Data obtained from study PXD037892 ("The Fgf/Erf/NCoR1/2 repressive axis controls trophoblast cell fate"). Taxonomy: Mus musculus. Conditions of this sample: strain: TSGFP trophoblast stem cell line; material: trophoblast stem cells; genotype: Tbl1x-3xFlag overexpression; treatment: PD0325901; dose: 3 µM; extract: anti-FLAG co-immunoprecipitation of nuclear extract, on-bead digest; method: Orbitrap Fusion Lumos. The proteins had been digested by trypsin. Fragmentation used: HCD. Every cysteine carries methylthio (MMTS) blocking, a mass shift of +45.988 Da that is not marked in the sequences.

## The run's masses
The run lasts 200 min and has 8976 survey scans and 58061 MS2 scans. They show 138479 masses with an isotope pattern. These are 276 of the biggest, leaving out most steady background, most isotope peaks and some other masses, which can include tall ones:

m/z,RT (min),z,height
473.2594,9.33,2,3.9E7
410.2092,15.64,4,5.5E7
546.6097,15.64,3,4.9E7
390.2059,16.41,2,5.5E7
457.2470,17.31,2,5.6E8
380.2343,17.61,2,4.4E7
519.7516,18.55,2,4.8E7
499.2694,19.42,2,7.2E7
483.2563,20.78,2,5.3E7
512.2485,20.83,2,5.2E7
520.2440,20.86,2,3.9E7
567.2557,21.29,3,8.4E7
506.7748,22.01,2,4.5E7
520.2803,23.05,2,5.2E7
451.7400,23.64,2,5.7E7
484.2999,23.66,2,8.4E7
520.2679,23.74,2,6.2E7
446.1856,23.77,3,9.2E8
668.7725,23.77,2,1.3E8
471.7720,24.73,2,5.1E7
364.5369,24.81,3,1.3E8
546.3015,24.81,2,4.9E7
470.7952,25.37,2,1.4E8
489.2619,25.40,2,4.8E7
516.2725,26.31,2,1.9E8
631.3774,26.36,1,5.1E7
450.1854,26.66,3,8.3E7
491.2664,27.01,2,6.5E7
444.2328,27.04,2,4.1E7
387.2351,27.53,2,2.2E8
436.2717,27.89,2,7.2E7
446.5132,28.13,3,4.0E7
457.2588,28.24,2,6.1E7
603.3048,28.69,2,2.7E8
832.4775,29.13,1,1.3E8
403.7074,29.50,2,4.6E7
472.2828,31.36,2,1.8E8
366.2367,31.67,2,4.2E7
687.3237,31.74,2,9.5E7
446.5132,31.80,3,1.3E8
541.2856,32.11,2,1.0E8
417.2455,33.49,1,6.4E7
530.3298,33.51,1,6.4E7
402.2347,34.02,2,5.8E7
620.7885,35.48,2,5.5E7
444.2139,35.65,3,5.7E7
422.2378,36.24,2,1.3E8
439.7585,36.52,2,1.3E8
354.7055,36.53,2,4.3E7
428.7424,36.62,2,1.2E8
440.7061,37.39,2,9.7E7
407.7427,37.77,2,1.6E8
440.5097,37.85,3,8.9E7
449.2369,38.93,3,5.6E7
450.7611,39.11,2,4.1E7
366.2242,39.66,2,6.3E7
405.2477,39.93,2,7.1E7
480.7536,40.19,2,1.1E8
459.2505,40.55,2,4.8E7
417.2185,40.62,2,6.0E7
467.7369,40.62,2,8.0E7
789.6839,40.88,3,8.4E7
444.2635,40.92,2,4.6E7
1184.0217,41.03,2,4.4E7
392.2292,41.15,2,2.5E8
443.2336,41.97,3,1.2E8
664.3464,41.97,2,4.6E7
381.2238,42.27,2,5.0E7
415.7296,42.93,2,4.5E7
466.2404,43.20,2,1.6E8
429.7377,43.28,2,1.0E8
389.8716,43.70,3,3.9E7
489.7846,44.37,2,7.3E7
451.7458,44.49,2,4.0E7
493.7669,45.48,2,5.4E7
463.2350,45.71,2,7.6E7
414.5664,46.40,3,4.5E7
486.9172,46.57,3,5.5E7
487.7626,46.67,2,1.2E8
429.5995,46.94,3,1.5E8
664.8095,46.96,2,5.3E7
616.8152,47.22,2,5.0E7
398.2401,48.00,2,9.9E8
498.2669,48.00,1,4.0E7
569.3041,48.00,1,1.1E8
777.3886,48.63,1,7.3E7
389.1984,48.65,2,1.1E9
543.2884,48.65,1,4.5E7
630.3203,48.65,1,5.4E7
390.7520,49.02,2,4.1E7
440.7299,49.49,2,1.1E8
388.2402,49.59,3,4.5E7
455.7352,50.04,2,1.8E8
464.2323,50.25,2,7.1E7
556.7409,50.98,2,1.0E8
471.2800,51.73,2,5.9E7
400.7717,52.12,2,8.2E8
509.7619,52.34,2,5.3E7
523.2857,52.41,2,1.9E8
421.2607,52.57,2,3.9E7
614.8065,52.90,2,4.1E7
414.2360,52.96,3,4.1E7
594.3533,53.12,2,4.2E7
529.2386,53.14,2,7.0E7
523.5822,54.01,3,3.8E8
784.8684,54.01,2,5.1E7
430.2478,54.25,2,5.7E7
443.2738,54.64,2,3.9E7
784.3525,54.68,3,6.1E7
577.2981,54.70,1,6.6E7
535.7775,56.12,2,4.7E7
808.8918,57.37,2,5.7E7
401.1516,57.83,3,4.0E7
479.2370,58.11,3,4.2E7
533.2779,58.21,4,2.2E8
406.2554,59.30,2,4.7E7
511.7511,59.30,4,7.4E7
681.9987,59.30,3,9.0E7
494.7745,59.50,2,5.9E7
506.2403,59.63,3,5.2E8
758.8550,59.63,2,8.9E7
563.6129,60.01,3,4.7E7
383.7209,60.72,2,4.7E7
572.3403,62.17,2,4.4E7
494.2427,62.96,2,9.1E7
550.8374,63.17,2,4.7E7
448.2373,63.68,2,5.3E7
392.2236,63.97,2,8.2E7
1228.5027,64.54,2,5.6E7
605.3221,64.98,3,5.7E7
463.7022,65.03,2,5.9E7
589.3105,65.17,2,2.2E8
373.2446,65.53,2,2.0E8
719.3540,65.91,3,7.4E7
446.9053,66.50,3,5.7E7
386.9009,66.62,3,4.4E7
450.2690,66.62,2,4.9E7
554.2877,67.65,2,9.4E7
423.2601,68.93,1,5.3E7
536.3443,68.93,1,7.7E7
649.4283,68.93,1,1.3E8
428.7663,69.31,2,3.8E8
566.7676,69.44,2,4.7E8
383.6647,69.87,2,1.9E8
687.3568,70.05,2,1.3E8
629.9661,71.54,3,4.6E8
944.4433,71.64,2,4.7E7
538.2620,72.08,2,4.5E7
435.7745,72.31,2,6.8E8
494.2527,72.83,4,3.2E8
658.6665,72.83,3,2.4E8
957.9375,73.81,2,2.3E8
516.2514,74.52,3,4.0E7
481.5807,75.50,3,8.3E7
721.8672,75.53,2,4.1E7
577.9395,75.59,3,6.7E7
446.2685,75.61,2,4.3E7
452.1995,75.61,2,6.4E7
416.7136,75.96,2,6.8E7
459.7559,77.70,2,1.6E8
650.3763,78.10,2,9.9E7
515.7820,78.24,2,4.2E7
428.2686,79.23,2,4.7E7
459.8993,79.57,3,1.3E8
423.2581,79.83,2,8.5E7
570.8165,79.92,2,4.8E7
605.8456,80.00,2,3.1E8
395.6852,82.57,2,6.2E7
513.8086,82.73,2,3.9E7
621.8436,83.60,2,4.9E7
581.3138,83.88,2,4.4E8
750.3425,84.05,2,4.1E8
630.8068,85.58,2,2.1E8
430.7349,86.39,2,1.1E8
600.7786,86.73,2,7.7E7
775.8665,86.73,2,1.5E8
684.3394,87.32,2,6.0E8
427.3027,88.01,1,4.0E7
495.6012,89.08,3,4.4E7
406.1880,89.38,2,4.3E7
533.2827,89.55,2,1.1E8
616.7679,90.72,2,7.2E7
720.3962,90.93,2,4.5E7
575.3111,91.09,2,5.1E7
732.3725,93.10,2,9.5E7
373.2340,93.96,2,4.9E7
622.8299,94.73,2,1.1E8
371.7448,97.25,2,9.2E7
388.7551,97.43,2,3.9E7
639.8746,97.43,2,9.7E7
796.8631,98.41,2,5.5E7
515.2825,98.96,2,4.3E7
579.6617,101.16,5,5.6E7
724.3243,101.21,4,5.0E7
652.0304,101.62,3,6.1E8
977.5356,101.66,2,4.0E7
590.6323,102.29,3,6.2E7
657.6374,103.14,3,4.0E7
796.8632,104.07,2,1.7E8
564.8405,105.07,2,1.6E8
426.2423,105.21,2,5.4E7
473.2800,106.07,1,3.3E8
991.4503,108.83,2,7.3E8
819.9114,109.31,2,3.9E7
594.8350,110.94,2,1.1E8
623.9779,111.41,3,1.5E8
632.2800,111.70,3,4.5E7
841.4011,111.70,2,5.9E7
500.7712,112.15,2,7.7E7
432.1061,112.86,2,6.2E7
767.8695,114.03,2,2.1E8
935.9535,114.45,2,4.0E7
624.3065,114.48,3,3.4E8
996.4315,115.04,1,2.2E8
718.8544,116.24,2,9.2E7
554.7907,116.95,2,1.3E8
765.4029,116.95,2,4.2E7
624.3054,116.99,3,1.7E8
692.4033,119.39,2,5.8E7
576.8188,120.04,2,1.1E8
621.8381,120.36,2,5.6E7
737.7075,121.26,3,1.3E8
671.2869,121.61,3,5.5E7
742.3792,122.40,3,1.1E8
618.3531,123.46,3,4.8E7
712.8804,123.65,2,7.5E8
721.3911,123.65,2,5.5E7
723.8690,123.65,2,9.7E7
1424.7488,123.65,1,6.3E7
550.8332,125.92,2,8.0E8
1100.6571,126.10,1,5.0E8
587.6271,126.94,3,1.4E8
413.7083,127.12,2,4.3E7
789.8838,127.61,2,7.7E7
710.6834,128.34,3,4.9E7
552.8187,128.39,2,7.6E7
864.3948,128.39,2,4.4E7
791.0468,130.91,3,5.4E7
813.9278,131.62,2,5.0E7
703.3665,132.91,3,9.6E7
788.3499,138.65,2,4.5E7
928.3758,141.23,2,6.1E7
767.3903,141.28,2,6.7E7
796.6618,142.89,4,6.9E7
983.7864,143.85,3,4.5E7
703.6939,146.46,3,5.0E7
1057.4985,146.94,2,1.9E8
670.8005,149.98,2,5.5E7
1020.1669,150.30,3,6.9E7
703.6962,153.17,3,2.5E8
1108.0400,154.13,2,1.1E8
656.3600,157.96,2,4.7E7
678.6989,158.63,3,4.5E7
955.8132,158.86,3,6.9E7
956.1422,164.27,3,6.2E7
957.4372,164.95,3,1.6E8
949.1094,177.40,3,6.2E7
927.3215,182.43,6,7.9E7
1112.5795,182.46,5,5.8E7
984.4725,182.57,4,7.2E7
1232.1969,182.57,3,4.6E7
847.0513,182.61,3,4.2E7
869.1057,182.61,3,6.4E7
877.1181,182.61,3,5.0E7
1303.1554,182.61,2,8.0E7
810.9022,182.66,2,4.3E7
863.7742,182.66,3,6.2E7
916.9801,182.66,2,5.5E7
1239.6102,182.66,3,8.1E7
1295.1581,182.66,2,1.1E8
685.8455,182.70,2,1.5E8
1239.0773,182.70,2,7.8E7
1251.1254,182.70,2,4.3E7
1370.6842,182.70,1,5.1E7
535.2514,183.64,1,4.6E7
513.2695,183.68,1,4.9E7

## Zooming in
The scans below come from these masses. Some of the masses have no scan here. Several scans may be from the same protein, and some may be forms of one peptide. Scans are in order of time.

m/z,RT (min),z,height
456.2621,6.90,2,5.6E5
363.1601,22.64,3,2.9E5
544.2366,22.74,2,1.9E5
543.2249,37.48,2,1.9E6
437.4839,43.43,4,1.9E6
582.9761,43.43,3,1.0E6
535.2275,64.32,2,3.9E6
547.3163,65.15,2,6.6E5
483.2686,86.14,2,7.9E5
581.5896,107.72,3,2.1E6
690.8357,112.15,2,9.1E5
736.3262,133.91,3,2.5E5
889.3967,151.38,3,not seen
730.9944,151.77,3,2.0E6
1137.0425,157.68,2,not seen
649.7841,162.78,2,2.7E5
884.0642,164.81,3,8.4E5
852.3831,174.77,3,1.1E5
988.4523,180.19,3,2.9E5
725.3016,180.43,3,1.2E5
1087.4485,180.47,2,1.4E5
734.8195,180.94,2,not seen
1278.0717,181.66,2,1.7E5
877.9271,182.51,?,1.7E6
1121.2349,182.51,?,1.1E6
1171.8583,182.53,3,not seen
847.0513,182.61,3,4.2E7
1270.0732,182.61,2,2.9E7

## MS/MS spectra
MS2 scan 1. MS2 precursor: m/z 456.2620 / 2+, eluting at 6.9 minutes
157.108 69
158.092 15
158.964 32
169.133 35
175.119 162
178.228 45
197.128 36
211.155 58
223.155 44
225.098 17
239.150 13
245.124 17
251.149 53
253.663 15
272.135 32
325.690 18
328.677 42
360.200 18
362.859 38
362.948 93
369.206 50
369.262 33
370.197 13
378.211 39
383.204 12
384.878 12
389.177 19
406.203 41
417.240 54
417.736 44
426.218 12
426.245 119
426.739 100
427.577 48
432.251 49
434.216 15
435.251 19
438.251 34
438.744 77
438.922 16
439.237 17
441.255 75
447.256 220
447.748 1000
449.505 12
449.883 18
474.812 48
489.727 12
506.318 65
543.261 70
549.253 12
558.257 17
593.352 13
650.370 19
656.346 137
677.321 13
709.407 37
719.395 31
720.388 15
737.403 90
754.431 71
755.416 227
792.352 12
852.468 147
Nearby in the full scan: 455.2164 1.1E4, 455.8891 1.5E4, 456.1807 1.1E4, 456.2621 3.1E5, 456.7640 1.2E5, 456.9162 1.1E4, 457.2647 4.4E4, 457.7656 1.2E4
Assignment: RVLHSGSR
How sure: 0.99
Source protein: Zinc finger CCCH domain-containing protein 13 (Zc3h13, E9Q784)
Identified fragments: y1-H2O = 157.108; y1-NH3 = 158.092; y1 = 175.119; int(LH-CO) = 223.155; int(HS) = 225.098; b2-NH3 = 239.150; y2-NH3 = 245.124; int(LH) = 251.149; b4++ = 253.663; y5++ = 272.135; b6++ = 325.690; y6++ = 328.677; b7-H2O++ = 360.200; b7++ = 369.206; b3 = 369.262; y7++ = 378.211; y4-NH3 = 389.177; y4 = 406.203; precursor-H2O++ = 447.256; precursor-NH3++ = 447.748; b4 = 506.318; y5 = 543.261; b5 = 593.352; b6 = 650.370; y6 = 656.346; a7 = 709.407; b7-H2O = 719.395; b7 = 737.403; y7 = 755.416

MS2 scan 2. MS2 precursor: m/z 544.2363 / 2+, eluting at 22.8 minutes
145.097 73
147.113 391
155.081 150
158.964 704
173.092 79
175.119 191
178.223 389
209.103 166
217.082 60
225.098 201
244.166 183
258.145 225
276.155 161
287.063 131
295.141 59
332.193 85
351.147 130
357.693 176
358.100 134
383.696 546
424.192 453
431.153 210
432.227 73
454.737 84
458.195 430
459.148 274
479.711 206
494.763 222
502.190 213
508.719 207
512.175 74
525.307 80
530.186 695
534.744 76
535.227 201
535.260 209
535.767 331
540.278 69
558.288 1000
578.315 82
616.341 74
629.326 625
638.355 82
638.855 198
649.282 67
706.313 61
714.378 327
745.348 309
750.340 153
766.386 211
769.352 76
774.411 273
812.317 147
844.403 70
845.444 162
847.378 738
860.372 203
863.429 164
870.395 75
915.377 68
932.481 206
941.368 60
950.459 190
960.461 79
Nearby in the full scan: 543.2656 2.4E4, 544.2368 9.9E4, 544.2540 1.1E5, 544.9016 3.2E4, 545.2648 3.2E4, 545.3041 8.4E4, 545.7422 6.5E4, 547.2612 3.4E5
Assignment: ATCHAPGQEK
How sure: 0.99
Source protein: Zinc finger CCCH domain-containing protein 13 (Zc3h13, E9Q784)
Identified fragments: a2 = 145.097; y1 = 147.113; b2-H2O = 155.081; b2 = 173.092; int(HA) = 209.103; y2-H2O = 258.145; y2 = 276.155; int(CH) = 287.063; int(CHA) = 358.100; y7++ = 383.696; a4 = 431.153; y8++ = 458.195; b4 = 459.148; a5 = 502.190; y9++ = 508.719; b5-H2O = 512.175; b5 = 530.186; precursor-H2O++ = 535.227; y5-H2O = 540.278; y5 = 558.288; y6 = 629.326; y7 = 766.386; b8 = 812.317; y8 = 915.377; b9 = 941.368

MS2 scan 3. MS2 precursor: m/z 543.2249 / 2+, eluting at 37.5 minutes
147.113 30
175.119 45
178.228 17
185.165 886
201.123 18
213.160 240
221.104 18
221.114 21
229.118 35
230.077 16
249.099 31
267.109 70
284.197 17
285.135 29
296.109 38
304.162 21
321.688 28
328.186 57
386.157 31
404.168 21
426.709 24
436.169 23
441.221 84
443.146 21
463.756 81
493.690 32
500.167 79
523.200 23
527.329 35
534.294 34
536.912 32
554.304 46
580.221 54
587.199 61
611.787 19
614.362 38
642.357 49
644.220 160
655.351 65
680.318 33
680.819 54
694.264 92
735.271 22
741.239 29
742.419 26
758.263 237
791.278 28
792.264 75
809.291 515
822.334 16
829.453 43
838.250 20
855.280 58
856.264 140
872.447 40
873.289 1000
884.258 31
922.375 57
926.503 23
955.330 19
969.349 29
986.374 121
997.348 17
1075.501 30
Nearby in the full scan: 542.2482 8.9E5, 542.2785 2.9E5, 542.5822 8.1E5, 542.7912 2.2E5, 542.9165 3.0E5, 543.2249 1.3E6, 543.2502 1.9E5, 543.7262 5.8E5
Assignment: VIDNGSGM[Oxidation]CK
How sure: 0.99
Source protein: Actin, cytoplasmic 2 (Actg1, P63260)
Identified fragments: y1 = 147.113; a2 = 185.165; int(ID-CO) = 201.123; b2 = 213.160; int(ID) = 229.118; int(DN) = 230.077; y2 = 296.109; b3 = 328.186; y4-CH4SO = 436.169; y3 = 443.146; y9++ = 493.690; y4 = 500.167; y5-CH4SO = 523.200; y6-CH4SO = 580.221; y5 = 587.199; y6 = 644.220; y7-CH4SO = 694.264; y7-NH3 = 741.239; y7 = 758.263; y8-CH4SO = 809.291; y8-H2O = 855.280; y8-NH3 = 856.264; y8 = 873.289; y9-CH4SO = 922.375; y9-NH3 = 969.349; y9 = 986.374

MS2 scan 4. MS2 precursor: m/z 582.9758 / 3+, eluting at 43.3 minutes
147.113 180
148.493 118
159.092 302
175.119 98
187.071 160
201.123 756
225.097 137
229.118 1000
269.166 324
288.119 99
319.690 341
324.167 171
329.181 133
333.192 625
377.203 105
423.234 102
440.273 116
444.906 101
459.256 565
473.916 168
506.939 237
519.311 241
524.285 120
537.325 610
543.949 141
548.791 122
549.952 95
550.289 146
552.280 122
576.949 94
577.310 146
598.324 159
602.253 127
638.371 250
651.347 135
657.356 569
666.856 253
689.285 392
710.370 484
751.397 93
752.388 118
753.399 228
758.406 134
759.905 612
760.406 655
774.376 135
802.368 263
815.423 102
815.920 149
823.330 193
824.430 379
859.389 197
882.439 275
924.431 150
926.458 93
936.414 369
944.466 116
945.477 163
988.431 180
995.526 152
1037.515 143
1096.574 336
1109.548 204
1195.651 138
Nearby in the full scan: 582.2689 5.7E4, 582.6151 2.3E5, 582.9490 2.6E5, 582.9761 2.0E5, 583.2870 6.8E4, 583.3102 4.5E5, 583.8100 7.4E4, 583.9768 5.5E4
Assignment: VEVSHVTLEDTPHRK
How sure: 0.99
Source protein: Zinc finger CCCH domain-containing protein 13 (Zc3h13, E9Q784)
Identified fragments: y1 = 147.113; a2 = 201.123; int(SH) = 225.097; b2 = 229.118; y4++ = 269.166; y5++ = 319.690; int(VSH) = 324.167; y6++ = 377.203; int(VSHV) = 423.234; y3 = 440.273; y12+++ = 473.916; y13+++ = 506.939; y4-H2O = 519.311; a5 = 524.285; y4 = 537.325; y9++ = 548.791; y14+++ = 549.952; y14+++ 13C = 550.289; b5 = 552.280; y10++ = 598.324; y5 = 638.371; b6 = 651.347; y11++ = 666.856; y12++ = 710.370; y13-NH3++ = 751.397; b7 = 752.388; y6 = 753.399; y13++ = 759.905; y13++ 13C = 760.406; y14-H2O++ = 815.423; y14-NH3++ = 815.920; y14++ = 824.430; y7 = 882.439; y8 = 995.526; y9 = 1096.574; b10 = 1109.548; y10 = 1195.651

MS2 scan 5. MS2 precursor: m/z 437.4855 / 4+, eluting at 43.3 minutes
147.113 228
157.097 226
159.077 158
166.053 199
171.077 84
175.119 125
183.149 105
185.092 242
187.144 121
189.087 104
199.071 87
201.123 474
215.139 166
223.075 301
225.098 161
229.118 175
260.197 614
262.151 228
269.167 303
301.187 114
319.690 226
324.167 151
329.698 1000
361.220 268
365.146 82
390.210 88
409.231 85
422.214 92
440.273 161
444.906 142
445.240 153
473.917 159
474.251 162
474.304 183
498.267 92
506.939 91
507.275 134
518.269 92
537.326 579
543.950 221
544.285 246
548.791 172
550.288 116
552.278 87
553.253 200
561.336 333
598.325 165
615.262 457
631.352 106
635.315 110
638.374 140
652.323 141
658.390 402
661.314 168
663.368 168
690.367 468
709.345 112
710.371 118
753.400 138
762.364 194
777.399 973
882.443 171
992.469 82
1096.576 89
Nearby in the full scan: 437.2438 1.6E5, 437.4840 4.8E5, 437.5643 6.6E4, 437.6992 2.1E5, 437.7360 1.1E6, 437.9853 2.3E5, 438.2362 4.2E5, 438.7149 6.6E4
The same neutral mass as scan 4, in a different charge state and at about the same time. Shared peaks include scan 4's y6, y7, y9, y9++, y10++, y12++, y12+++ and y13+++.
Assignment: VEVSHVTLEDTPHRK
How sure: 0.99
Source protein: Zinc finger CCCH domain-containing protein 13 (Zc3h13, E9Q784)
Identified fragments: y1 = 147.113; a2 = 201.123; b2 = 229.118; y4++ = 269.167; y5++ = 319.690; int(VSH) = 324.167; y3 = 440.273; y11+++ = 444.906; y11+++ 13C = 445.240; y12+++ = 473.917; y12+++ 13C = 474.251; y8++ = 498.267; y13+++ = 506.939; y13+++ 13C = 507.275; y4 = 537.326; y9++ = 548.791; b5 = 552.278; y10++ = 598.325; y5 = 638.374; y12++ = 710.371; y6 = 753.400; y7 = 882.443; y9 = 1096.576

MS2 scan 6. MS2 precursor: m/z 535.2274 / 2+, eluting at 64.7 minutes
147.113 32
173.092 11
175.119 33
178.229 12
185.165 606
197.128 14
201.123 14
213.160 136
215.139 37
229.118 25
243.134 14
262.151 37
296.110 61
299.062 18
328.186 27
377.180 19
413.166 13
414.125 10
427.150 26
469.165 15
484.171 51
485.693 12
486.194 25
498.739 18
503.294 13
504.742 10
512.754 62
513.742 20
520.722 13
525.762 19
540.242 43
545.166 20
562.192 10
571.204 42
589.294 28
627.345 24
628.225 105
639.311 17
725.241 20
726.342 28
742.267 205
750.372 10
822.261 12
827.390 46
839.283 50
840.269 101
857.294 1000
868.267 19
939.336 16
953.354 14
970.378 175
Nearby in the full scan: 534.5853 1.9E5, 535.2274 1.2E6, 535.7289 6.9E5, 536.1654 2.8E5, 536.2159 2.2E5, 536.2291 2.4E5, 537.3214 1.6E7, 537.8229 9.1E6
Relative to scan 3, this peptide measures about 16.00 Da lighter. The peaks in common include scan 3's b2, b3, y1 and y2. Moved by the same mass: scan 3's y3 to 427.150, y4 to 484.171, y5 to 571.204, y6 to 628.225, y7 to 742.267.
Assignment: VIDNGSGMCK
How sure: 0.99
Source protein: Actin, cytoplasmic 2 (Actg1, P63260)
Identified fragments: y1 = 147.113; a2 = 185.165; int(ID-CO) = 201.123; b2 = 213.160; int(ID) = 229.118; y2 = 296.110; b3 = 328.186; y3 = 427.150; y4 = 484.171; y9++ = 485.693; y5 = 571.204; y6 = 628.225; y7-NH3 = 725.241; y7 = 742.267; y8-H2O = 839.283; y8-NH3 = 840.269; y8 = 857.294; y9-NH3 = 953.354; y9 = 970.378

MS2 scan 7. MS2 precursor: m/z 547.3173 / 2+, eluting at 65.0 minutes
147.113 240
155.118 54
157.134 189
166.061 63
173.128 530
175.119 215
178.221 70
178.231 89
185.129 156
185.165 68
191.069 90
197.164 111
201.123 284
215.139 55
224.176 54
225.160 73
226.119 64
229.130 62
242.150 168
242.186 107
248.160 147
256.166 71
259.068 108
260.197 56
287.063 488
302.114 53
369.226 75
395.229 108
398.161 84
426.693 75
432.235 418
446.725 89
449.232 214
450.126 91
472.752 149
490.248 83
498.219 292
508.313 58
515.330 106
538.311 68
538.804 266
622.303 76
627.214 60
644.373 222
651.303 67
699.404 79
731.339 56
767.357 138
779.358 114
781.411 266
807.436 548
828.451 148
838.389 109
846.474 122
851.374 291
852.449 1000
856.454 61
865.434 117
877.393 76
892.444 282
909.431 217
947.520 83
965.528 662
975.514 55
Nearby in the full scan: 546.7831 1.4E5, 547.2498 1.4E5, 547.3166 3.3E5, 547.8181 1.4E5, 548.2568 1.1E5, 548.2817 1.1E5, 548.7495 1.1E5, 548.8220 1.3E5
Assignment: KLAGSELFTK
How sure: 0.99
Source protein: Zinc finger CCCH domain-containing protein 13 (Zc3h13, E9Q784)
Identified fragments: y1 = 147.113; b2-H2O = 224.176; b2-NH3 = 225.160; int(LAG) = 242.150; b2 = 242.186; y2 = 248.160; y3 = 395.229; y4 = 508.313; precursor-H2O++ = 538.311; precursor-NH3++ = 538.804; b7 = 699.404; y7 = 781.411; b8 = 846.474; y8 = 852.449; b9 = 947.520; y9 = 965.528

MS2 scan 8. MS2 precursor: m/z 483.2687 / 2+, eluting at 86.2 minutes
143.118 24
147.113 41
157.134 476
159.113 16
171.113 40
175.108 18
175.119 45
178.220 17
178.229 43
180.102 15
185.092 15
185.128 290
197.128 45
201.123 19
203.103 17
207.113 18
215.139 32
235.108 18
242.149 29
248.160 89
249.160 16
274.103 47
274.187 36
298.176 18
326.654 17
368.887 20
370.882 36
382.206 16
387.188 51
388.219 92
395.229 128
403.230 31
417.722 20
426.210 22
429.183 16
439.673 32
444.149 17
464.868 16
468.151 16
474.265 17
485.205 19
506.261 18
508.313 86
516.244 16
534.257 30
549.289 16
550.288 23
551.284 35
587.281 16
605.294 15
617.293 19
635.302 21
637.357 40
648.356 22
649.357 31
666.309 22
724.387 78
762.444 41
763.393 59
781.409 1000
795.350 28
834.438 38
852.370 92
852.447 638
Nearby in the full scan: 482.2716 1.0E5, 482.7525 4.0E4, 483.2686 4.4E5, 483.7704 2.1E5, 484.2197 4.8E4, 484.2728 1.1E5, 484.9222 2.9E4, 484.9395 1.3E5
Compared with scan 7, the neutral mass is about 128.10 Da lighter. Shared peaks include that scan's y1, y2, y3, y4, y7 and y8.
Assignment: LAGSELFTK
How sure: 0.99
Source protein: Zinc finger CCCH domain-containing protein 13 (Zc3h13, E9Q784)
Identified fragments: y1 = 147.113; a2 = 157.134; b2 = 185.128; b3 = 242.149; y2 = 248.160; int(GSE) = 274.103; y7-H2O++ = 382.206; int(GSEL) = 387.188; y3 = 395.229; y8-H2O++ = 417.722; precursor-H2O++ = 474.265; y4 = 508.313; y5 = 637.357; y6 = 724.387; y7-H2O = 763.393; y7 = 781.409; y8-H2O = 834.438; y8 = 852.447

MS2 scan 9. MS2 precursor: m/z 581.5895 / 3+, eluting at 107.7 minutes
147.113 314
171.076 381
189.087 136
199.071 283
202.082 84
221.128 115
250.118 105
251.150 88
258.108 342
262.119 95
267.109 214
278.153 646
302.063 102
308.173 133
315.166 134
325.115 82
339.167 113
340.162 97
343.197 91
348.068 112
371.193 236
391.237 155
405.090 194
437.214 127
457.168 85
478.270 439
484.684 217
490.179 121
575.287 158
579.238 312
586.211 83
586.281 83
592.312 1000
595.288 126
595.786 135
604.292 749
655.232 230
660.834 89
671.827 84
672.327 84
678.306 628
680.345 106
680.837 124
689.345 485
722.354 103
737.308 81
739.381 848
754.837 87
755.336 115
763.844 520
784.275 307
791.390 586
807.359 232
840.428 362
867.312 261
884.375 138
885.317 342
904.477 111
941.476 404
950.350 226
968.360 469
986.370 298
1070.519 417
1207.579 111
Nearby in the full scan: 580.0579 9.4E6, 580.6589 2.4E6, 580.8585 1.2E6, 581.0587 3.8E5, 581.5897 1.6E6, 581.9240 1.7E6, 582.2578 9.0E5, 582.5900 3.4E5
Assignment: ESCGIHETTFNSIMK
How sure: 0.99
Source protein: Actin, cytoplasmic 2 (Actg1, P63260) (or a close relative)
Identified fragments: y1 = 147.113; a2 = 189.087; b2-H2O = 199.071; int(NS) = 202.082; int(IH) = 251.150; int(FN) = 262.119; int(HE) = 267.109; y2 = 278.153; int(GIH) = 308.173; int(NSI) = 315.166; b3-H2O = 348.068; y3 = 391.237; b4-H2O = 405.090; int(GIHE) = 437.214; int(CGIH) = 457.168; y4 = 478.270; y5-NH3 = 575.287; y5 = 592.312; y10-H2O++ = 595.288; y10-H2O++ 13C = 595.786; y10++ = 604.292; b6-H2O = 655.232; y11++ = 660.834; y12-H2O++ = 680.345; y12-NH3++ = 680.837; y12++ = 689.345; y6-NH3 = 722.354; y6 = 739.381; y13-H2O++ = 754.837; y13-NH3++ = 755.336; y13++ = 763.844; b7-H2O = 784.275; y14++ = 807.359; y7 = 840.428; b8-H2O = 885.317; y8 = 941.476; b9-H2O = 986.370; y9 = 1070.519; y10 = 1207.579

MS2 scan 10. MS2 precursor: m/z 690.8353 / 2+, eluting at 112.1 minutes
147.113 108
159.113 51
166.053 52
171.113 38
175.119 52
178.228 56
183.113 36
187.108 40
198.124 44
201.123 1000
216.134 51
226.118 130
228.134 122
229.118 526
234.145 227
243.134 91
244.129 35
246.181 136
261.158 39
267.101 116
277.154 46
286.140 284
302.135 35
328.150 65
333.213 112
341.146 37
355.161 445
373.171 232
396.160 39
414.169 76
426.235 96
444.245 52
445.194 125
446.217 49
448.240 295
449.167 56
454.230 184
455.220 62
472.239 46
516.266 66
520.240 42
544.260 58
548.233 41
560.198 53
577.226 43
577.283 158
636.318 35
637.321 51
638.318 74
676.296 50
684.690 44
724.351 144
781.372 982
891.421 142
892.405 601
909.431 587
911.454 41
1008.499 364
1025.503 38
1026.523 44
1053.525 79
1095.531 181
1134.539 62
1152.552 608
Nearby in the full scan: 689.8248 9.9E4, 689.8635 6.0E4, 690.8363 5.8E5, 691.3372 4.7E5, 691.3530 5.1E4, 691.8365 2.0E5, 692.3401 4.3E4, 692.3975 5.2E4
Assignment: DLGSVQGFEDVSK
How sure: 0.99
Source protein: Zinc finger CCCH domain-containing protein 13 (Zc3h13, E9Q784)
Identified fragments: y1 = 147.113; int(SV-CO) = 159.113; int(LG) = 171.113; int(SV) = 187.108; a2 = 201.123; y2-H2O = 216.134; int(GSV-H2O) = 226.118; int(VQ) = 228.134; b2 = 229.118; y2 = 234.145; int(GSV) = 244.129; b3 = 286.140; int(DVS) = 302.135; y3 = 333.213; b4-H2O = 355.161; b4 = 373.171; a5 = 444.245; y8-H2O++ = 446.217; y4 = 448.240; int(GFED) = 449.167; b5-H2O = 454.230; y8++ = 455.220; b5 = 472.239; y5 = 577.283; y6 = 724.351; y7 = 781.372; y8-H2O = 891.421; y8-NH3 = 892.405; y8 = 909.431; y9 = 1008.499; y10 = 1095.531; y11-H2O = 1134.539; y11 = 1152.552

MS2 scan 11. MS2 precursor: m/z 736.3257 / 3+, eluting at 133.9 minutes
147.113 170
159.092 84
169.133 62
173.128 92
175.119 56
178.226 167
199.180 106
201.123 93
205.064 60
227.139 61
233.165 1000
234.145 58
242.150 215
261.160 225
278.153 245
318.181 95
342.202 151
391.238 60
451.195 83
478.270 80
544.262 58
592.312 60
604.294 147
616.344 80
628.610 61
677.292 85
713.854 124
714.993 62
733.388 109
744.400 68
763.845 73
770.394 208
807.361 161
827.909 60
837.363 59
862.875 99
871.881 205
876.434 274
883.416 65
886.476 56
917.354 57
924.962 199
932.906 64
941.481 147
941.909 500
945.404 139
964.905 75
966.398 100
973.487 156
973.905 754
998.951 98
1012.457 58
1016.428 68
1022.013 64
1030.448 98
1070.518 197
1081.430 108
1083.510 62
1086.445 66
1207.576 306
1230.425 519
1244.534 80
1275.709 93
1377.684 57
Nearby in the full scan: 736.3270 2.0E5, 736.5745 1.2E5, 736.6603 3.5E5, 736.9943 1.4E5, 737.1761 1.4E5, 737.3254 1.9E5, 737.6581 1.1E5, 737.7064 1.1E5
Against scan 9, this peptide measures about 464.21 Da heavier. The peaks in common include scan 9's y4, y5, y8, y9, y10, y10++, y13++ and y14++.
Assignment: FLGM[Oxidation]ESCGIHETTFNSIMK
How sure: 0.99
Source protein: Actin, cytoplasmic 2 (Actg1, P63260) (or a close relative)
Identified fragments: y1 = 147.113; int(SI-CO) = 173.128; int(SI) = 201.123; int(GM[Oxidation]) = 205.064; a2 = 233.165; b2 = 261.160; y2 = 278.153; b3 = 318.181; y3 = 391.238; y4 = 478.270; y5 = 592.312; y10++ = 604.294; precursor-CH4SO+++ = 714.993; y13++ = 763.845; y14++ = 807.361; y15-H2O++ = 862.875; y15++ = 871.881; y8 = 941.481; y17-CH4SO++ = 941.909; y16++ = 945.404; y17-H2O++ = 964.905; y17++ = 973.905; y18++ = 1030.448; y9 = 1070.518; y10 = 1207.576; y12 = 1377.684

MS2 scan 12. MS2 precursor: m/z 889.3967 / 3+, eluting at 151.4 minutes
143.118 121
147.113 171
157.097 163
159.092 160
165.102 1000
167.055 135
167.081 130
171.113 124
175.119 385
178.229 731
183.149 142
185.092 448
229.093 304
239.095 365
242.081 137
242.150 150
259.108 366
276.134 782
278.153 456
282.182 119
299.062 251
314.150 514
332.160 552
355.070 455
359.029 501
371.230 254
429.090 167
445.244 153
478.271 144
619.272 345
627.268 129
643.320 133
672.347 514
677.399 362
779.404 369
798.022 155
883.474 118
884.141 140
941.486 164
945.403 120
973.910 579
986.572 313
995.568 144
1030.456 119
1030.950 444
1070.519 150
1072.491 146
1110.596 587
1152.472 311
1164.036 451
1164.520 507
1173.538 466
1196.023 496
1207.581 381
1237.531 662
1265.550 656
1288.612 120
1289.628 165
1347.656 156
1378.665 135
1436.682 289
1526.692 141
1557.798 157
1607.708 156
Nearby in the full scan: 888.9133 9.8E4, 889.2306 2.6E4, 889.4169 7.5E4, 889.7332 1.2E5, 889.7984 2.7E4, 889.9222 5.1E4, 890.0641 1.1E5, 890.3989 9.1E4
Against scan 11, this peptide measures about 459.21 Da heavier. Recurring here: that scan's y2, y4, y8, y9, y10, y16++, y17++ and y18++.
Assignment: FQPSFLGM[Oxidation]ESCGIHETTFNSIMK
How sure: 0.99
Source protein: Actin, cytoplasmic 2 (Actg1, P63260) (or a close relative)
Identified fragments: y1 = 147.113; b2-NH3 = 259.108; b2 = 276.134; y2 = 278.153; int(PSF-H2O) = 314.150; int(PSF) = 332.160; int(PSFL) = 445.244; y4 = 478.271; y8 = 941.486; y16++ = 945.403; y17++ = 973.910; y18++ = 1030.456; y9 = 1070.519; y21-CH4SO++ = 1164.036; y21++ = 1196.023; y10 = 1207.581; y13 = 1526.692

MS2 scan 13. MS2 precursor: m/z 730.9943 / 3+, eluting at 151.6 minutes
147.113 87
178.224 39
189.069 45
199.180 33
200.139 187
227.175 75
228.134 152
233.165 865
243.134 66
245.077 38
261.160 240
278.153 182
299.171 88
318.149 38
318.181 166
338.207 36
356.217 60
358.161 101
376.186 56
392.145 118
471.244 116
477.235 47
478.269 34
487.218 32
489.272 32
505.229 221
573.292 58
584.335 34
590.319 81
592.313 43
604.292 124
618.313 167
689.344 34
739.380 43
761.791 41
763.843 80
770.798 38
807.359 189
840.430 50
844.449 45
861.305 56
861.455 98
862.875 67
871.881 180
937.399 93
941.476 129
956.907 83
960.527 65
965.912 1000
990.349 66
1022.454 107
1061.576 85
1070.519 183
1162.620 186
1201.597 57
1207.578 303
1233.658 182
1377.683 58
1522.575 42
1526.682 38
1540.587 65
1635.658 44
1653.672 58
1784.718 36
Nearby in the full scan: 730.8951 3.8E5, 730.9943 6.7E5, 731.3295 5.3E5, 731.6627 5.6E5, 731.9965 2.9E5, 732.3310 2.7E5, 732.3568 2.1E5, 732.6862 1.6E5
Against scan 11, this peptide measures about 15.99 Da lighter. Shared peaks include that scan's y8, y9, y10, y10++, y12, y13++, y14++ and y15++. Shifted by that mass, divided by the ion's charge: scan 11's y16++ to 937.399, y17++ to 965.912, y18++ to 1022.454.
Assignment: FLGMESCGIHETTFNSIMK
How sure: 0.99
Source protein: Actin, cytoplasmic 2 (Actg1, P63260) (or a close relative)
Identified fragments: y1 = 147.113; int(GM) = 189.069; a2 = 233.165; b2 = 261.160; y2 = 278.153; b3 = 318.181; y8++ = 471.244; y4 = 478.269; y5 = 592.313; y10++ = 604.292; y12++ = 689.344; y6 = 739.380; y13++ = 763.843; y14++ = 807.359; y7 = 840.430; y15-H2O++ = 862.875; y15++ = 871.881; y16++ = 937.399; y8 = 941.476; y17-H2O++ = 956.907; y17++ = 965.912; y18++ = 1022.454; y9 = 1070.519; y10 = 1207.578; y12 = 1377.683; y13 = 1526.682

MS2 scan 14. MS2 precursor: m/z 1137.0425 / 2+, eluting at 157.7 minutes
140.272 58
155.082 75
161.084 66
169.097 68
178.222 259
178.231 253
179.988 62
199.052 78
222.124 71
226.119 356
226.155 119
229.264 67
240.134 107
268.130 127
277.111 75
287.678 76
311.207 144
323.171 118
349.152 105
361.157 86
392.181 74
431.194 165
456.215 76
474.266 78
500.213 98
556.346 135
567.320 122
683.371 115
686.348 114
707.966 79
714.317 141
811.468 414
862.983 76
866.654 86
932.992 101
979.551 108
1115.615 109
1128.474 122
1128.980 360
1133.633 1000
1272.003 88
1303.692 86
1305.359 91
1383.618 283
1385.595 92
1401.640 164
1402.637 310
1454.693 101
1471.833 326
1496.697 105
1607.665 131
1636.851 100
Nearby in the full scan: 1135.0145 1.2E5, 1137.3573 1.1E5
Assignment: DLYANTVLSGGTTMYPDIADR
How sure: 0.70
Close rivals: another sequence or form (prob. 0.30)
Source protein: a variant or close relative of Actin, cytoplasmic 2 (Actg1, P63260), if the peptide is right
Identified fragments: b3 = 392.181; y4 = 474.266; y6 = 686.348; y13 = 1383.618; y14 = 1496.697

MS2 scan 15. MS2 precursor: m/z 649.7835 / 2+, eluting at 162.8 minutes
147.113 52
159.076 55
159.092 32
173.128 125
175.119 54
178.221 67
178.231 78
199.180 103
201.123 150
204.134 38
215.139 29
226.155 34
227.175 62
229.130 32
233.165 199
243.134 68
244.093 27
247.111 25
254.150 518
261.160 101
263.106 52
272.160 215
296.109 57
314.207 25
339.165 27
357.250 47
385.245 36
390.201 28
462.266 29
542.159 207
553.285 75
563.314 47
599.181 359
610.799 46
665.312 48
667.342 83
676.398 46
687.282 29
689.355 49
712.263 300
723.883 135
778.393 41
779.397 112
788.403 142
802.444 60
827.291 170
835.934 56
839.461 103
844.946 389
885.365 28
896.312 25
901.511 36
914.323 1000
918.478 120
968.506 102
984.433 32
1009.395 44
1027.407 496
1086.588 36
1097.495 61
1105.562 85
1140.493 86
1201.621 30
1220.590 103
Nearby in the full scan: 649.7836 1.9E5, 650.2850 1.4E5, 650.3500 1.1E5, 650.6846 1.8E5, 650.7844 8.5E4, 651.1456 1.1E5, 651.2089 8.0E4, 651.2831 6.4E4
Assignment: ASLLSDLGPCCK
How sure: 0.99
Source protein: Zinc finger CCCH domain-containing protein 13 (Zc3h13, E9Q784)
Identified fragments: y1 = 147.113; b2 = 159.076; int(SL-CO) = 173.128; int(LL-CO) = 199.180; int(SL) = 201.123; int(LL) = 227.175; b3-H2O = 254.150; b3 = 272.160; y2 = 296.109; int(SLL) = 314.207; a4 = 357.250; b4 = 385.245; y4 = 542.159; y5 = 599.181; y6 = 712.263; y7 = 827.291; y8-H2O = 896.312; y8 = 914.323; y9-H2O = 1009.395; y9 = 1027.407; y10 = 1140.493
Likely interfering peptide: LFLELLDHEYLTSTVR [z=3] - y1 = 175.119; b2 = 261.160; y4 = 462.266; y5 = 563.314; y6 = 676.398; y7 = 839.461; y8 = 968.506; y9 = 1105.562; y10 = 1220.590

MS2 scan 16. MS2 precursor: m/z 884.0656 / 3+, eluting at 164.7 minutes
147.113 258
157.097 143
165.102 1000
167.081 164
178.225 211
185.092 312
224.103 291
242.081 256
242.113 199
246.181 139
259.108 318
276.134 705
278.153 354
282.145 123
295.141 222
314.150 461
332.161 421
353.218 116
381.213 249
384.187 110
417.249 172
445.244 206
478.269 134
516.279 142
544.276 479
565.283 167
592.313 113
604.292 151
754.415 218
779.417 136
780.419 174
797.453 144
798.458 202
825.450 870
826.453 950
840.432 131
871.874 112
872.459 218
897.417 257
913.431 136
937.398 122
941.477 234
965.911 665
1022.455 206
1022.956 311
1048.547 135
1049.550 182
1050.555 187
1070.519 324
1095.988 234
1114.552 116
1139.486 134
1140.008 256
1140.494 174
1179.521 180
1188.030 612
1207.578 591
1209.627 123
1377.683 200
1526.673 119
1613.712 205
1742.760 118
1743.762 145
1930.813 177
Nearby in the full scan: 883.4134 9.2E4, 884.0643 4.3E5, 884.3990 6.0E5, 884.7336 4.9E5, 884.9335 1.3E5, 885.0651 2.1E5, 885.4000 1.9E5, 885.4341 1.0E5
Compared with scan 12, the neutral mass is about 15.99 Da lighter. Shared peaks include scan 12's b2, y1, y2, y4, y8, y9, y10 and y13. Moved by the same mass, divided by the ion's charge: that scan's y16++ to 937.398, y17++ to 965.911, y18++ to 1022.455, y21++ to 1188.030.
Assignment: FQPSFLGMESCGIHETTFNSIMK
How sure: 0.99
Source protein: Actin, cytoplasmic 2 (Actg1, P63260) (or a close relative)
Identified fragments: y1 = 147.113; b2-NH3 = 259.108; b2 = 276.134; y2 = 278.153; int(PSF-H2O) = 314.150; int(PSF) = 332.161; int(PSFL) = 445.244; y4 = 478.269; y5 = 592.313; y10++ = 604.292; y7 = 840.432; y15++ = 871.874; y16++ = 937.398; y8 = 941.477; y17++ = 965.911; y18++ = 1022.455; y18++ 13C = 1022.956; y9 = 1070.519; y19++ = 1095.988; y21-NH3++ = 1179.521; y21++ = 1188.030; y10 = 1207.578; y12 = 1377.683; y13 = 1526.673; y14 = 1613.712; y15 = 1742.760; y15 13C = 1743.762; y17 = 1930.813

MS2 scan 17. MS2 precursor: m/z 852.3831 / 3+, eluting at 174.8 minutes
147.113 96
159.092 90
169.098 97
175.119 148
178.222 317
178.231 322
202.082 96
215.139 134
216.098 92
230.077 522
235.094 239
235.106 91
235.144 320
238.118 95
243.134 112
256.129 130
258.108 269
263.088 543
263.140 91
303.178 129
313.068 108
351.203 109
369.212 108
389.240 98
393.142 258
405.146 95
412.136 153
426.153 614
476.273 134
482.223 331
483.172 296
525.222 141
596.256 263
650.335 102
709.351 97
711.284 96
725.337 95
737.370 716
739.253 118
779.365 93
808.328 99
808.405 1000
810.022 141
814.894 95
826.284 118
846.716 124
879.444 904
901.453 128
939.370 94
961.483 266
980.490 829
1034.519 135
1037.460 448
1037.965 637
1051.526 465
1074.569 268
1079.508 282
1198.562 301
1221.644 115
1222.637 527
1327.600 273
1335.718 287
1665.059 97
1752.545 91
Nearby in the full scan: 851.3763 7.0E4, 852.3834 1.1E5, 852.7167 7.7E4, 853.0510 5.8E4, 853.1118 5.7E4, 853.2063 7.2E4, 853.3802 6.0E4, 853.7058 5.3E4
Assignment: LCYVALDFEQEM[Oxidation]ATAASSSSLEK
How sure: 0.99
Source protein: Actin, cytoplasmic 2 (Actg1, P63260) (or a close relative)
Identified fragments: y1 = 147.113; int(LE-CO) = 215.139; a2 = 235.094; int(YV-CO) = 235.144; int(LE) = 243.134; int(EQ) = 258.108; b2 = 263.088; int(YV) = 263.140; int(CY) = 313.068; y3 = 389.240; int(QEM[Oxidation]) = 405.146; int(CYV) = 412.136; b3 = 426.153; y4 = 476.273; int(CYVA) = 483.172; b4 = 525.222; b5 = 596.256; y6 = 650.335; y7 = 737.370; y8 = 808.405; precursor-NH3+++ = 846.716; y9 = 879.444; y10 = 980.490; y11 = 1051.526; y12 = 1198.562; y13 = 1327.600

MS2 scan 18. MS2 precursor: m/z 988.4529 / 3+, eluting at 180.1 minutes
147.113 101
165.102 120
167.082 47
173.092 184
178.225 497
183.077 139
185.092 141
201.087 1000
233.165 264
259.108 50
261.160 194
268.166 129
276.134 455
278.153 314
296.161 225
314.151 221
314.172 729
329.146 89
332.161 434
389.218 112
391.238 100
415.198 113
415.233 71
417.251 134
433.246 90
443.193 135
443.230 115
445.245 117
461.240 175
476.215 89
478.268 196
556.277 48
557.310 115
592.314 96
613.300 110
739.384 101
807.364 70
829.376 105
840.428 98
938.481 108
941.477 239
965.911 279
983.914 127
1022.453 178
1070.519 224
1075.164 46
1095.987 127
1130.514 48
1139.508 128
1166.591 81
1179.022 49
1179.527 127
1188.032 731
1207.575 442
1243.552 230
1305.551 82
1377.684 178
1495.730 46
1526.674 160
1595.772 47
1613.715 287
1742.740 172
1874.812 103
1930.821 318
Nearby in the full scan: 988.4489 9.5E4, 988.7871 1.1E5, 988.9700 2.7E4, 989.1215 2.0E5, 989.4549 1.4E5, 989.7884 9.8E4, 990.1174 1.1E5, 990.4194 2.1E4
Compared with scan 16, the neutral mass is about 313.16 Da heavier. Recurring here: scan 16's y13, y14, y15, y17, y17++, y18++, y19++ and y21++.
Assignment: EALFQPSFLGMESCGIHETTFNSIMK
How sure: 0.99
Source protein: Actin, cytoplasmic 2 (Actg1, P63260) (or a close relative)
Identified fragments: y1 = 147.113; int(PS-H2O) = 167.082; a2 = 173.092; b2-H2O = 183.077; int(PS) = 185.092; b2 = 201.087; int(LF-CO) = 233.165; int(LF) = 261.160; int(FQ) = 276.134; y2 = 278.153; b3-H2O = 296.161; int(PSF-H2O) = 314.151; b3 = 314.172; int(PSF) = 332.161; int(LFQ) = 389.218; y3 = 391.238; a4 = 433.246; b4-H2O = 443.230; int(PSFL) = 445.245; b4 = 461.240; y4 = 478.268; y5 = 592.314; y6 = 739.384; y14++ = 807.364; y7 = 840.428; y8 = 941.477; y17++ = 965.911; y18++ = 1022.453; y9 = 1070.519; y19++ = 1095.987; y20++ = 1139.508; y21-H2O++ = 1179.022; y21-NH3++ = 1179.527; y21++ = 1188.032; y10 = 1207.575; b22++ = 1243.552; y12 = 1377.684; y13 = 1526.674; y14 = 1613.715; y15 = 1742.740; y17 = 1930.821

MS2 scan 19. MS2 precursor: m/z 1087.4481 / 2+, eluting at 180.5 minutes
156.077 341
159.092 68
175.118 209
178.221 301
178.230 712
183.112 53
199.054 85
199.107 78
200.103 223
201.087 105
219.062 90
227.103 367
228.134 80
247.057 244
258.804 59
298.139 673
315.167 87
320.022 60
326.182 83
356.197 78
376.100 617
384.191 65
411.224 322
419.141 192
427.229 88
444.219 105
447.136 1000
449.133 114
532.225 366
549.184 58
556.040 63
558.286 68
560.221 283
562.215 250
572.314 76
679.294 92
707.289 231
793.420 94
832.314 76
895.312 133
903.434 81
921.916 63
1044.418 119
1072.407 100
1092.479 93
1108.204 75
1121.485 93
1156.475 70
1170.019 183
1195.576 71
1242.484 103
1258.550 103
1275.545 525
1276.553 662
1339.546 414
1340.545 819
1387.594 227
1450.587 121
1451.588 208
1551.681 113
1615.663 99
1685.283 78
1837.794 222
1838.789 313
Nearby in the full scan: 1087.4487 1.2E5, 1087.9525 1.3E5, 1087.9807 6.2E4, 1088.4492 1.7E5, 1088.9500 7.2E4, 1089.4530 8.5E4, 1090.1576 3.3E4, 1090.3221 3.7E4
Assignment: CPEALFQPSFLGM[Oxidation]ESCGIH
How sure: 0.99
Source protein: Actin, cytoplasmic 2 (Actg1, P63260) (or a close relative)
Identified fragments: y1 = 156.077; a2 = 219.062; b2 = 247.057; int(PEA) = 298.139; y3 = 326.182; b3 = 376.100; int(PEAL) = 411.224; a4 = 419.141; b4 = 447.136; a5 = 532.225; b5 = 560.221; y5 = 562.215; a6 = 679.294; b6 = 707.289; y8 = 895.312; y11 = 1242.484; y12-CH4SO = 1275.545; y12-CH4SO 13C = 1276.553; y12 = 1339.546; y13-NH3 = 1450.587; y13-NH3 13C = 1451.588

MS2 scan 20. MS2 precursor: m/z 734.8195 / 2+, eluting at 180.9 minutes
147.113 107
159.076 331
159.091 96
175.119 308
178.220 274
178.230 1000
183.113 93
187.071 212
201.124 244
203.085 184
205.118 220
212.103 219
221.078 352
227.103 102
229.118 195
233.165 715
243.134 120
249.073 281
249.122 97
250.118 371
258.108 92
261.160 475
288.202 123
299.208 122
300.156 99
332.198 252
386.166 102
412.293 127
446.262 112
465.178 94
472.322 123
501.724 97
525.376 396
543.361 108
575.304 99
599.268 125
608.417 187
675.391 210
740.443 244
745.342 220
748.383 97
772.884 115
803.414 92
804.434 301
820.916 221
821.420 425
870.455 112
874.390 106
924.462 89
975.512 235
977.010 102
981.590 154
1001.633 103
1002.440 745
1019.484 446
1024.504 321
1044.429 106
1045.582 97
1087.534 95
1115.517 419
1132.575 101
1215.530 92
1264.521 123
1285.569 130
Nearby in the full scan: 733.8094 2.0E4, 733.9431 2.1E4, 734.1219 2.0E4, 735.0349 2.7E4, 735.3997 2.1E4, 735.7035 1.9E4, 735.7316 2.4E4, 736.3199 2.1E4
Assignment: LGPCSIQQELCVS
How sure: 0.70
Close rivals: another sequence or form (prob. 0.30)
Source protein: Zinc finger CCCH domain-containing protein 13 (Zc3h13, E9Q784), if the peptide is right
Identified fragments: y2 = 205.118; b6-H2O = 599.268; b7 = 745.342; b9 = 1002.440; a10 = 1087.534; b10 = 1115.517; b11 = 1264.521

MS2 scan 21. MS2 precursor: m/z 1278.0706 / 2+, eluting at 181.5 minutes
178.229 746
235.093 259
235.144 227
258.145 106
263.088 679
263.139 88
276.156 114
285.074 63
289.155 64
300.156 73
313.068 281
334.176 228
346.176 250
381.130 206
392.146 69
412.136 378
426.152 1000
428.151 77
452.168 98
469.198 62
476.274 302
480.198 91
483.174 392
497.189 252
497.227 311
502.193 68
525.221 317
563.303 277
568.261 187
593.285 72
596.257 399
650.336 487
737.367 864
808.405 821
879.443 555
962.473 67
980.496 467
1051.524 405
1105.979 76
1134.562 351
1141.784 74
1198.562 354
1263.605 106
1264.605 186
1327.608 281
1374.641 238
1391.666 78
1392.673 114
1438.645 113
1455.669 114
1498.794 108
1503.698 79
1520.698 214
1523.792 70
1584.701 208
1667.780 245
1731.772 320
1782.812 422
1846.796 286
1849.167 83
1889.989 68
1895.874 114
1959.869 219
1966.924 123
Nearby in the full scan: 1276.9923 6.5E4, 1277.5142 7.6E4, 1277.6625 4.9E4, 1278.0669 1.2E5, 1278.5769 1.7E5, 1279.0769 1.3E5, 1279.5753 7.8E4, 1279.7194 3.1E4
Same neutral mass as scan 17, in a different charge state, but 7 min later. Shared peaks include scan 17's y6, y7, y8, y9, y10, y11, y12 and y13.
Assignment: LCYVALDFEQEM[Oxidation]ATAASSSSLEK
How sure: 0.99
Source protein: Actin, cytoplasmic 2 (Actg1, P63260) (or a close relative)
Identified fragments: a2 = 235.093; int(YV-CO) = 235.144; y2-H2O = 258.145; b2 = 263.088; int(YV) = 263.139; y2 = 276.156; int(CY-CO) = 285.074; int(ALD) = 300.156; int(CY) = 313.068; int(YVA) = 334.176; int(DFE) = 392.146; int(CYV) = 412.136; b3 = 426.152; y4 = 476.274; int(CYVA) = 483.174; a4 = 497.227; b4 = 525.221; y5 = 563.303; a5 = 568.261; b5 = 596.257; y6 = 650.336; y7 = 737.367; y8 = 808.405; y9 = 879.443; y10-H2O = 962.473; y10 = 980.496; y11 = 1051.524; y12-CH4SO = 1134.562; y12 = 1198.562; y13-CH4SO = 1263.605; y13 = 1327.608; y14-CH4SO = 1391.666; y14-CH4SO 13C = 1392.673; y14-NH3 = 1438.645; y14 = 1455.669; y15-CH4SO = 1520.698; y15 = 1584.701; y16-CH4SO = 1667.780; y16 = 1731.772; y17-CH4SO = 1782.812; y17 = 1846.796; y18 = 1959.869; y19-CH4SO = 1966.924

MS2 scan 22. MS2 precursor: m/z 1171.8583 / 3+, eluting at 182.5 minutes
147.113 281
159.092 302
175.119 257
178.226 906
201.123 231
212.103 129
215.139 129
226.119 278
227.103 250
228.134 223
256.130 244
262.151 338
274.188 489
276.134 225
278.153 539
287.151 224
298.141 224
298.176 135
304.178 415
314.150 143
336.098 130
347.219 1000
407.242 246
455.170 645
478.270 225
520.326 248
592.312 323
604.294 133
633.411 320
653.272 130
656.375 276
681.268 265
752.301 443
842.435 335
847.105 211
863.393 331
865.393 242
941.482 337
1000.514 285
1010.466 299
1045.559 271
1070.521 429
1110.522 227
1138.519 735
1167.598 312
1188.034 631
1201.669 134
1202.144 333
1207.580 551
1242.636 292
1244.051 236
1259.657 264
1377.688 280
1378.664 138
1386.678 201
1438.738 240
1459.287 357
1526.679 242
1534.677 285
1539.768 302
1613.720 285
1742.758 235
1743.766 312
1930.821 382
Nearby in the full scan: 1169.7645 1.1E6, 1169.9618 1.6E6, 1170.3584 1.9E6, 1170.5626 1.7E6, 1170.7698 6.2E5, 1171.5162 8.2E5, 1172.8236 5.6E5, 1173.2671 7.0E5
Assignment: FRCPEALFQPSFLGMESCGIHETTFNSIMK via the M+1 peak
How sure: 0.99
Source protein: Actin, cytoplasmic 2 (Actg1, P63260) (or a close relative)
Identified fragments: y1 = 147.113; y2 = 278.153; b2-NH3 = 287.151; int(PEA) = 298.141; b2 = 304.178; y4 = 478.270; y5 = 592.312; y10++ = 604.294; b7 = 863.393; y8 = 941.482; b8 = 1010.466; y9 = 1070.521; a9 = 1110.522; b9 = 1138.519; y21++ = 1188.034; y10 = 1207.580; y12 = 1377.688; y13 = 1526.679; y14 = 1613.720; y15 = 1742.758; y15 13C = 1743.766; y17 = 1930.821

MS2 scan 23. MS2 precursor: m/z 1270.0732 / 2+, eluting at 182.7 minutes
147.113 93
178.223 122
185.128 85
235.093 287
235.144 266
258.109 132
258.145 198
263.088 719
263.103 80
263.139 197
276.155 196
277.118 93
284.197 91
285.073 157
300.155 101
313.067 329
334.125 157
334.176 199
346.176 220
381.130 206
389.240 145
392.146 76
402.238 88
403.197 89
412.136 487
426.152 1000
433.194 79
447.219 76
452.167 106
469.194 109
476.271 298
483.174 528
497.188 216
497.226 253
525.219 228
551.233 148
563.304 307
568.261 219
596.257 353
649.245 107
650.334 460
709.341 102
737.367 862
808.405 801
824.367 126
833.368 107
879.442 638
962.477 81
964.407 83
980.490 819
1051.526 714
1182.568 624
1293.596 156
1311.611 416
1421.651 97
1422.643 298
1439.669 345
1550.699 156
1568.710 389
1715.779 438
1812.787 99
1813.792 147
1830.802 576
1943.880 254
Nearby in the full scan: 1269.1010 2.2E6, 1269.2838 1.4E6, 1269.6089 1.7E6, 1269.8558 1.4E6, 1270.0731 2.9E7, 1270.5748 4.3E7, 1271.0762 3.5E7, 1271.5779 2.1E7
Compared with scan 21, this peptide measures about 15.99 Da lighter. Recurring here: that scan's y4, y5, y6, y7, y8, y9, y10 and y11. Moved by the same mass: that scan's y12 to 1182.568, y13 to 1311.611, y14 to 1439.669, y15 to 1568.710, y16 to 1715.779.
Assignment: LCYVALDFEQEMATAASSSSLEK
How sure: 0.99
Source protein: Actin, cytoplasmic 2 (Actg1, P63260) (or a close relative)
Identified fragments: y1 = 147.113; int(AL) = 185.128; a2 = 235.093; int(YV-CO) = 235.144; int(EQ) = 258.109; y2-H2O = 258.145; b2 = 263.088; int(DF) = 263.103; int(YV) = 263.139; y2 = 276.155; int(FE) = 277.118; int(VAL) = 284.197; int(CY-CO) = 285.073; int(ALD) = 300.155; int(CY) = 313.067; int(YVA) = 334.176; y3 = 389.240; int(DFE) = 392.146; int(CYV) = 412.136; b3 = 426.152; y4 = 476.271; int(CYVA) = 483.174; a4 = 497.226; b4 = 525.219; y5 = 563.304; a5 = 568.261; b5 = 596.257; y6 = 650.334; b6 = 709.341; y7 = 737.367; y8 = 808.405; b7 = 824.367; y9 = 879.442; y10-H2O = 962.477; y10 = 980.490; y11 = 1051.526; y12 = 1182.568; y13-H2O = 1293.596; y13 = 1311.611; y14-H2O = 1421.651; y14-NH3 = 1422.643; y14 = 1439.669; y15-H2O = 1550.699; y15 = 1568.710; y16 = 1715.779; y17-H2O = 1812.787; y17-NH3 = 1813.792; y17 = 1830.802; y18 = 1943.880

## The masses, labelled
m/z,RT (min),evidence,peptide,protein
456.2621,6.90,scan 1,RVLHSGSR,Zc3h13
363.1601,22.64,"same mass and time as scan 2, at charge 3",ATCHAPGQEK,Zc3h13
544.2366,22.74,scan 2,ATCHAPGQEK,Zc3h13
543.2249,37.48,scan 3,VIDNGSGM[Oxidation]CK,Actg1
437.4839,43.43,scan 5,VEVSHVTLEDTPHRK,Zc3h13
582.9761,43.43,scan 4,VEVSHVTLEDTPHRK,Zc3h13
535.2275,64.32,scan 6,VIDNGSGMCK,Actg1
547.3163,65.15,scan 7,KLAGSELFTK,Zc3h13
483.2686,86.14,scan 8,LAGSELFTK,Zc3h13
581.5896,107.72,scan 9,ESCGIHETTFNSIMK,Actg1 (or a close relative)
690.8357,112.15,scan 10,DLGSVQGFEDVSK,Zc3h13
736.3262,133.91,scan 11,FLGM[Oxidation]ESCGIHETTFNSIMK,Actg1 (or a close relative)
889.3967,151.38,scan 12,FQPSFLGM[Oxidation]ESCGIHETTFNSIMK,Actg1 (or a close relative)
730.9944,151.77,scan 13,FLGMESCGIHETTFNSIMK,Actg1 (or a close relative)
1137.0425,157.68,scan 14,DLYANTVLSGGTTMYPDIADR (uncertain),"a variant or close relative of Actg1, if the peptide is right"
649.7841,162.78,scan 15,ASLLSDLGPCCK,Zc3h13
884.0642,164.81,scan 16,FQPSFLGMESCGIHETTFNSIMK,Actg1 (or a close relative)
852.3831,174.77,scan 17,LCYVALDFEQEM[Oxidation]ATAASSSSLEK,Actg1 (or a close relative)
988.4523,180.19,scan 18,EALFQPSFLGMESCGIHETTFNSIMK,Actg1 (or a close relative)
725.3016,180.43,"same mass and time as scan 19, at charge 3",CPEALFQPSFLGM[Oxidation]ESCGIH,Actg1 (or a close relative)
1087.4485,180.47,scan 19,CPEALFQPSFLGM[Oxidation]ESCGIH,Actg1 (or a close relative)
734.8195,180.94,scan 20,LGPCSIQQELCVS (uncertain),"Zc3h13, if the peptide is right"
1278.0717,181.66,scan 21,LCYVALDFEQEM[Oxidation]ATAASSSSLEK,Actg1 (or a close relative)
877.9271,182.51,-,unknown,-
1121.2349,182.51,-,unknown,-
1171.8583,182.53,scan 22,FRCPEALFQPSFLGMESCGIHETTFNSIMK via the M+1 peak,Actg1 (or a close relative)
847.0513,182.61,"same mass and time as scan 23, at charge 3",LCYVALDFEQEMATAASSSSLEK,Actg1 (or a close relative)
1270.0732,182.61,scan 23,LCYVALDFEQEMATAASSSSLEK,Actg1 (or a close relative)

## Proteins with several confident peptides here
- Scans 1, 2, 4, 5, 7, 8, 10 and 15: 7 peptides of Zinc finger CCCH domain-containing protein 13 (Zc3h13, E9Q784). These scans cover residues 1233-1247, 1291-1298, 1481-1493, 1596-1605, 1643-1654 and 1702-1711 of its 1729 residues. Scan 20 may belong here too.
- Scans 3, 6, 9, 11, 12, 13, 16, 17, 18, 19, 21, 22 and 23: 8 peptides of Actin, cytoplasmic 2 (Actg1, P63260). These scans cover residues 9-18, 216-238 and 255-284 of its 375 residues. 7 of the peptides could also come from a close relative. Scan 14 may belong here too.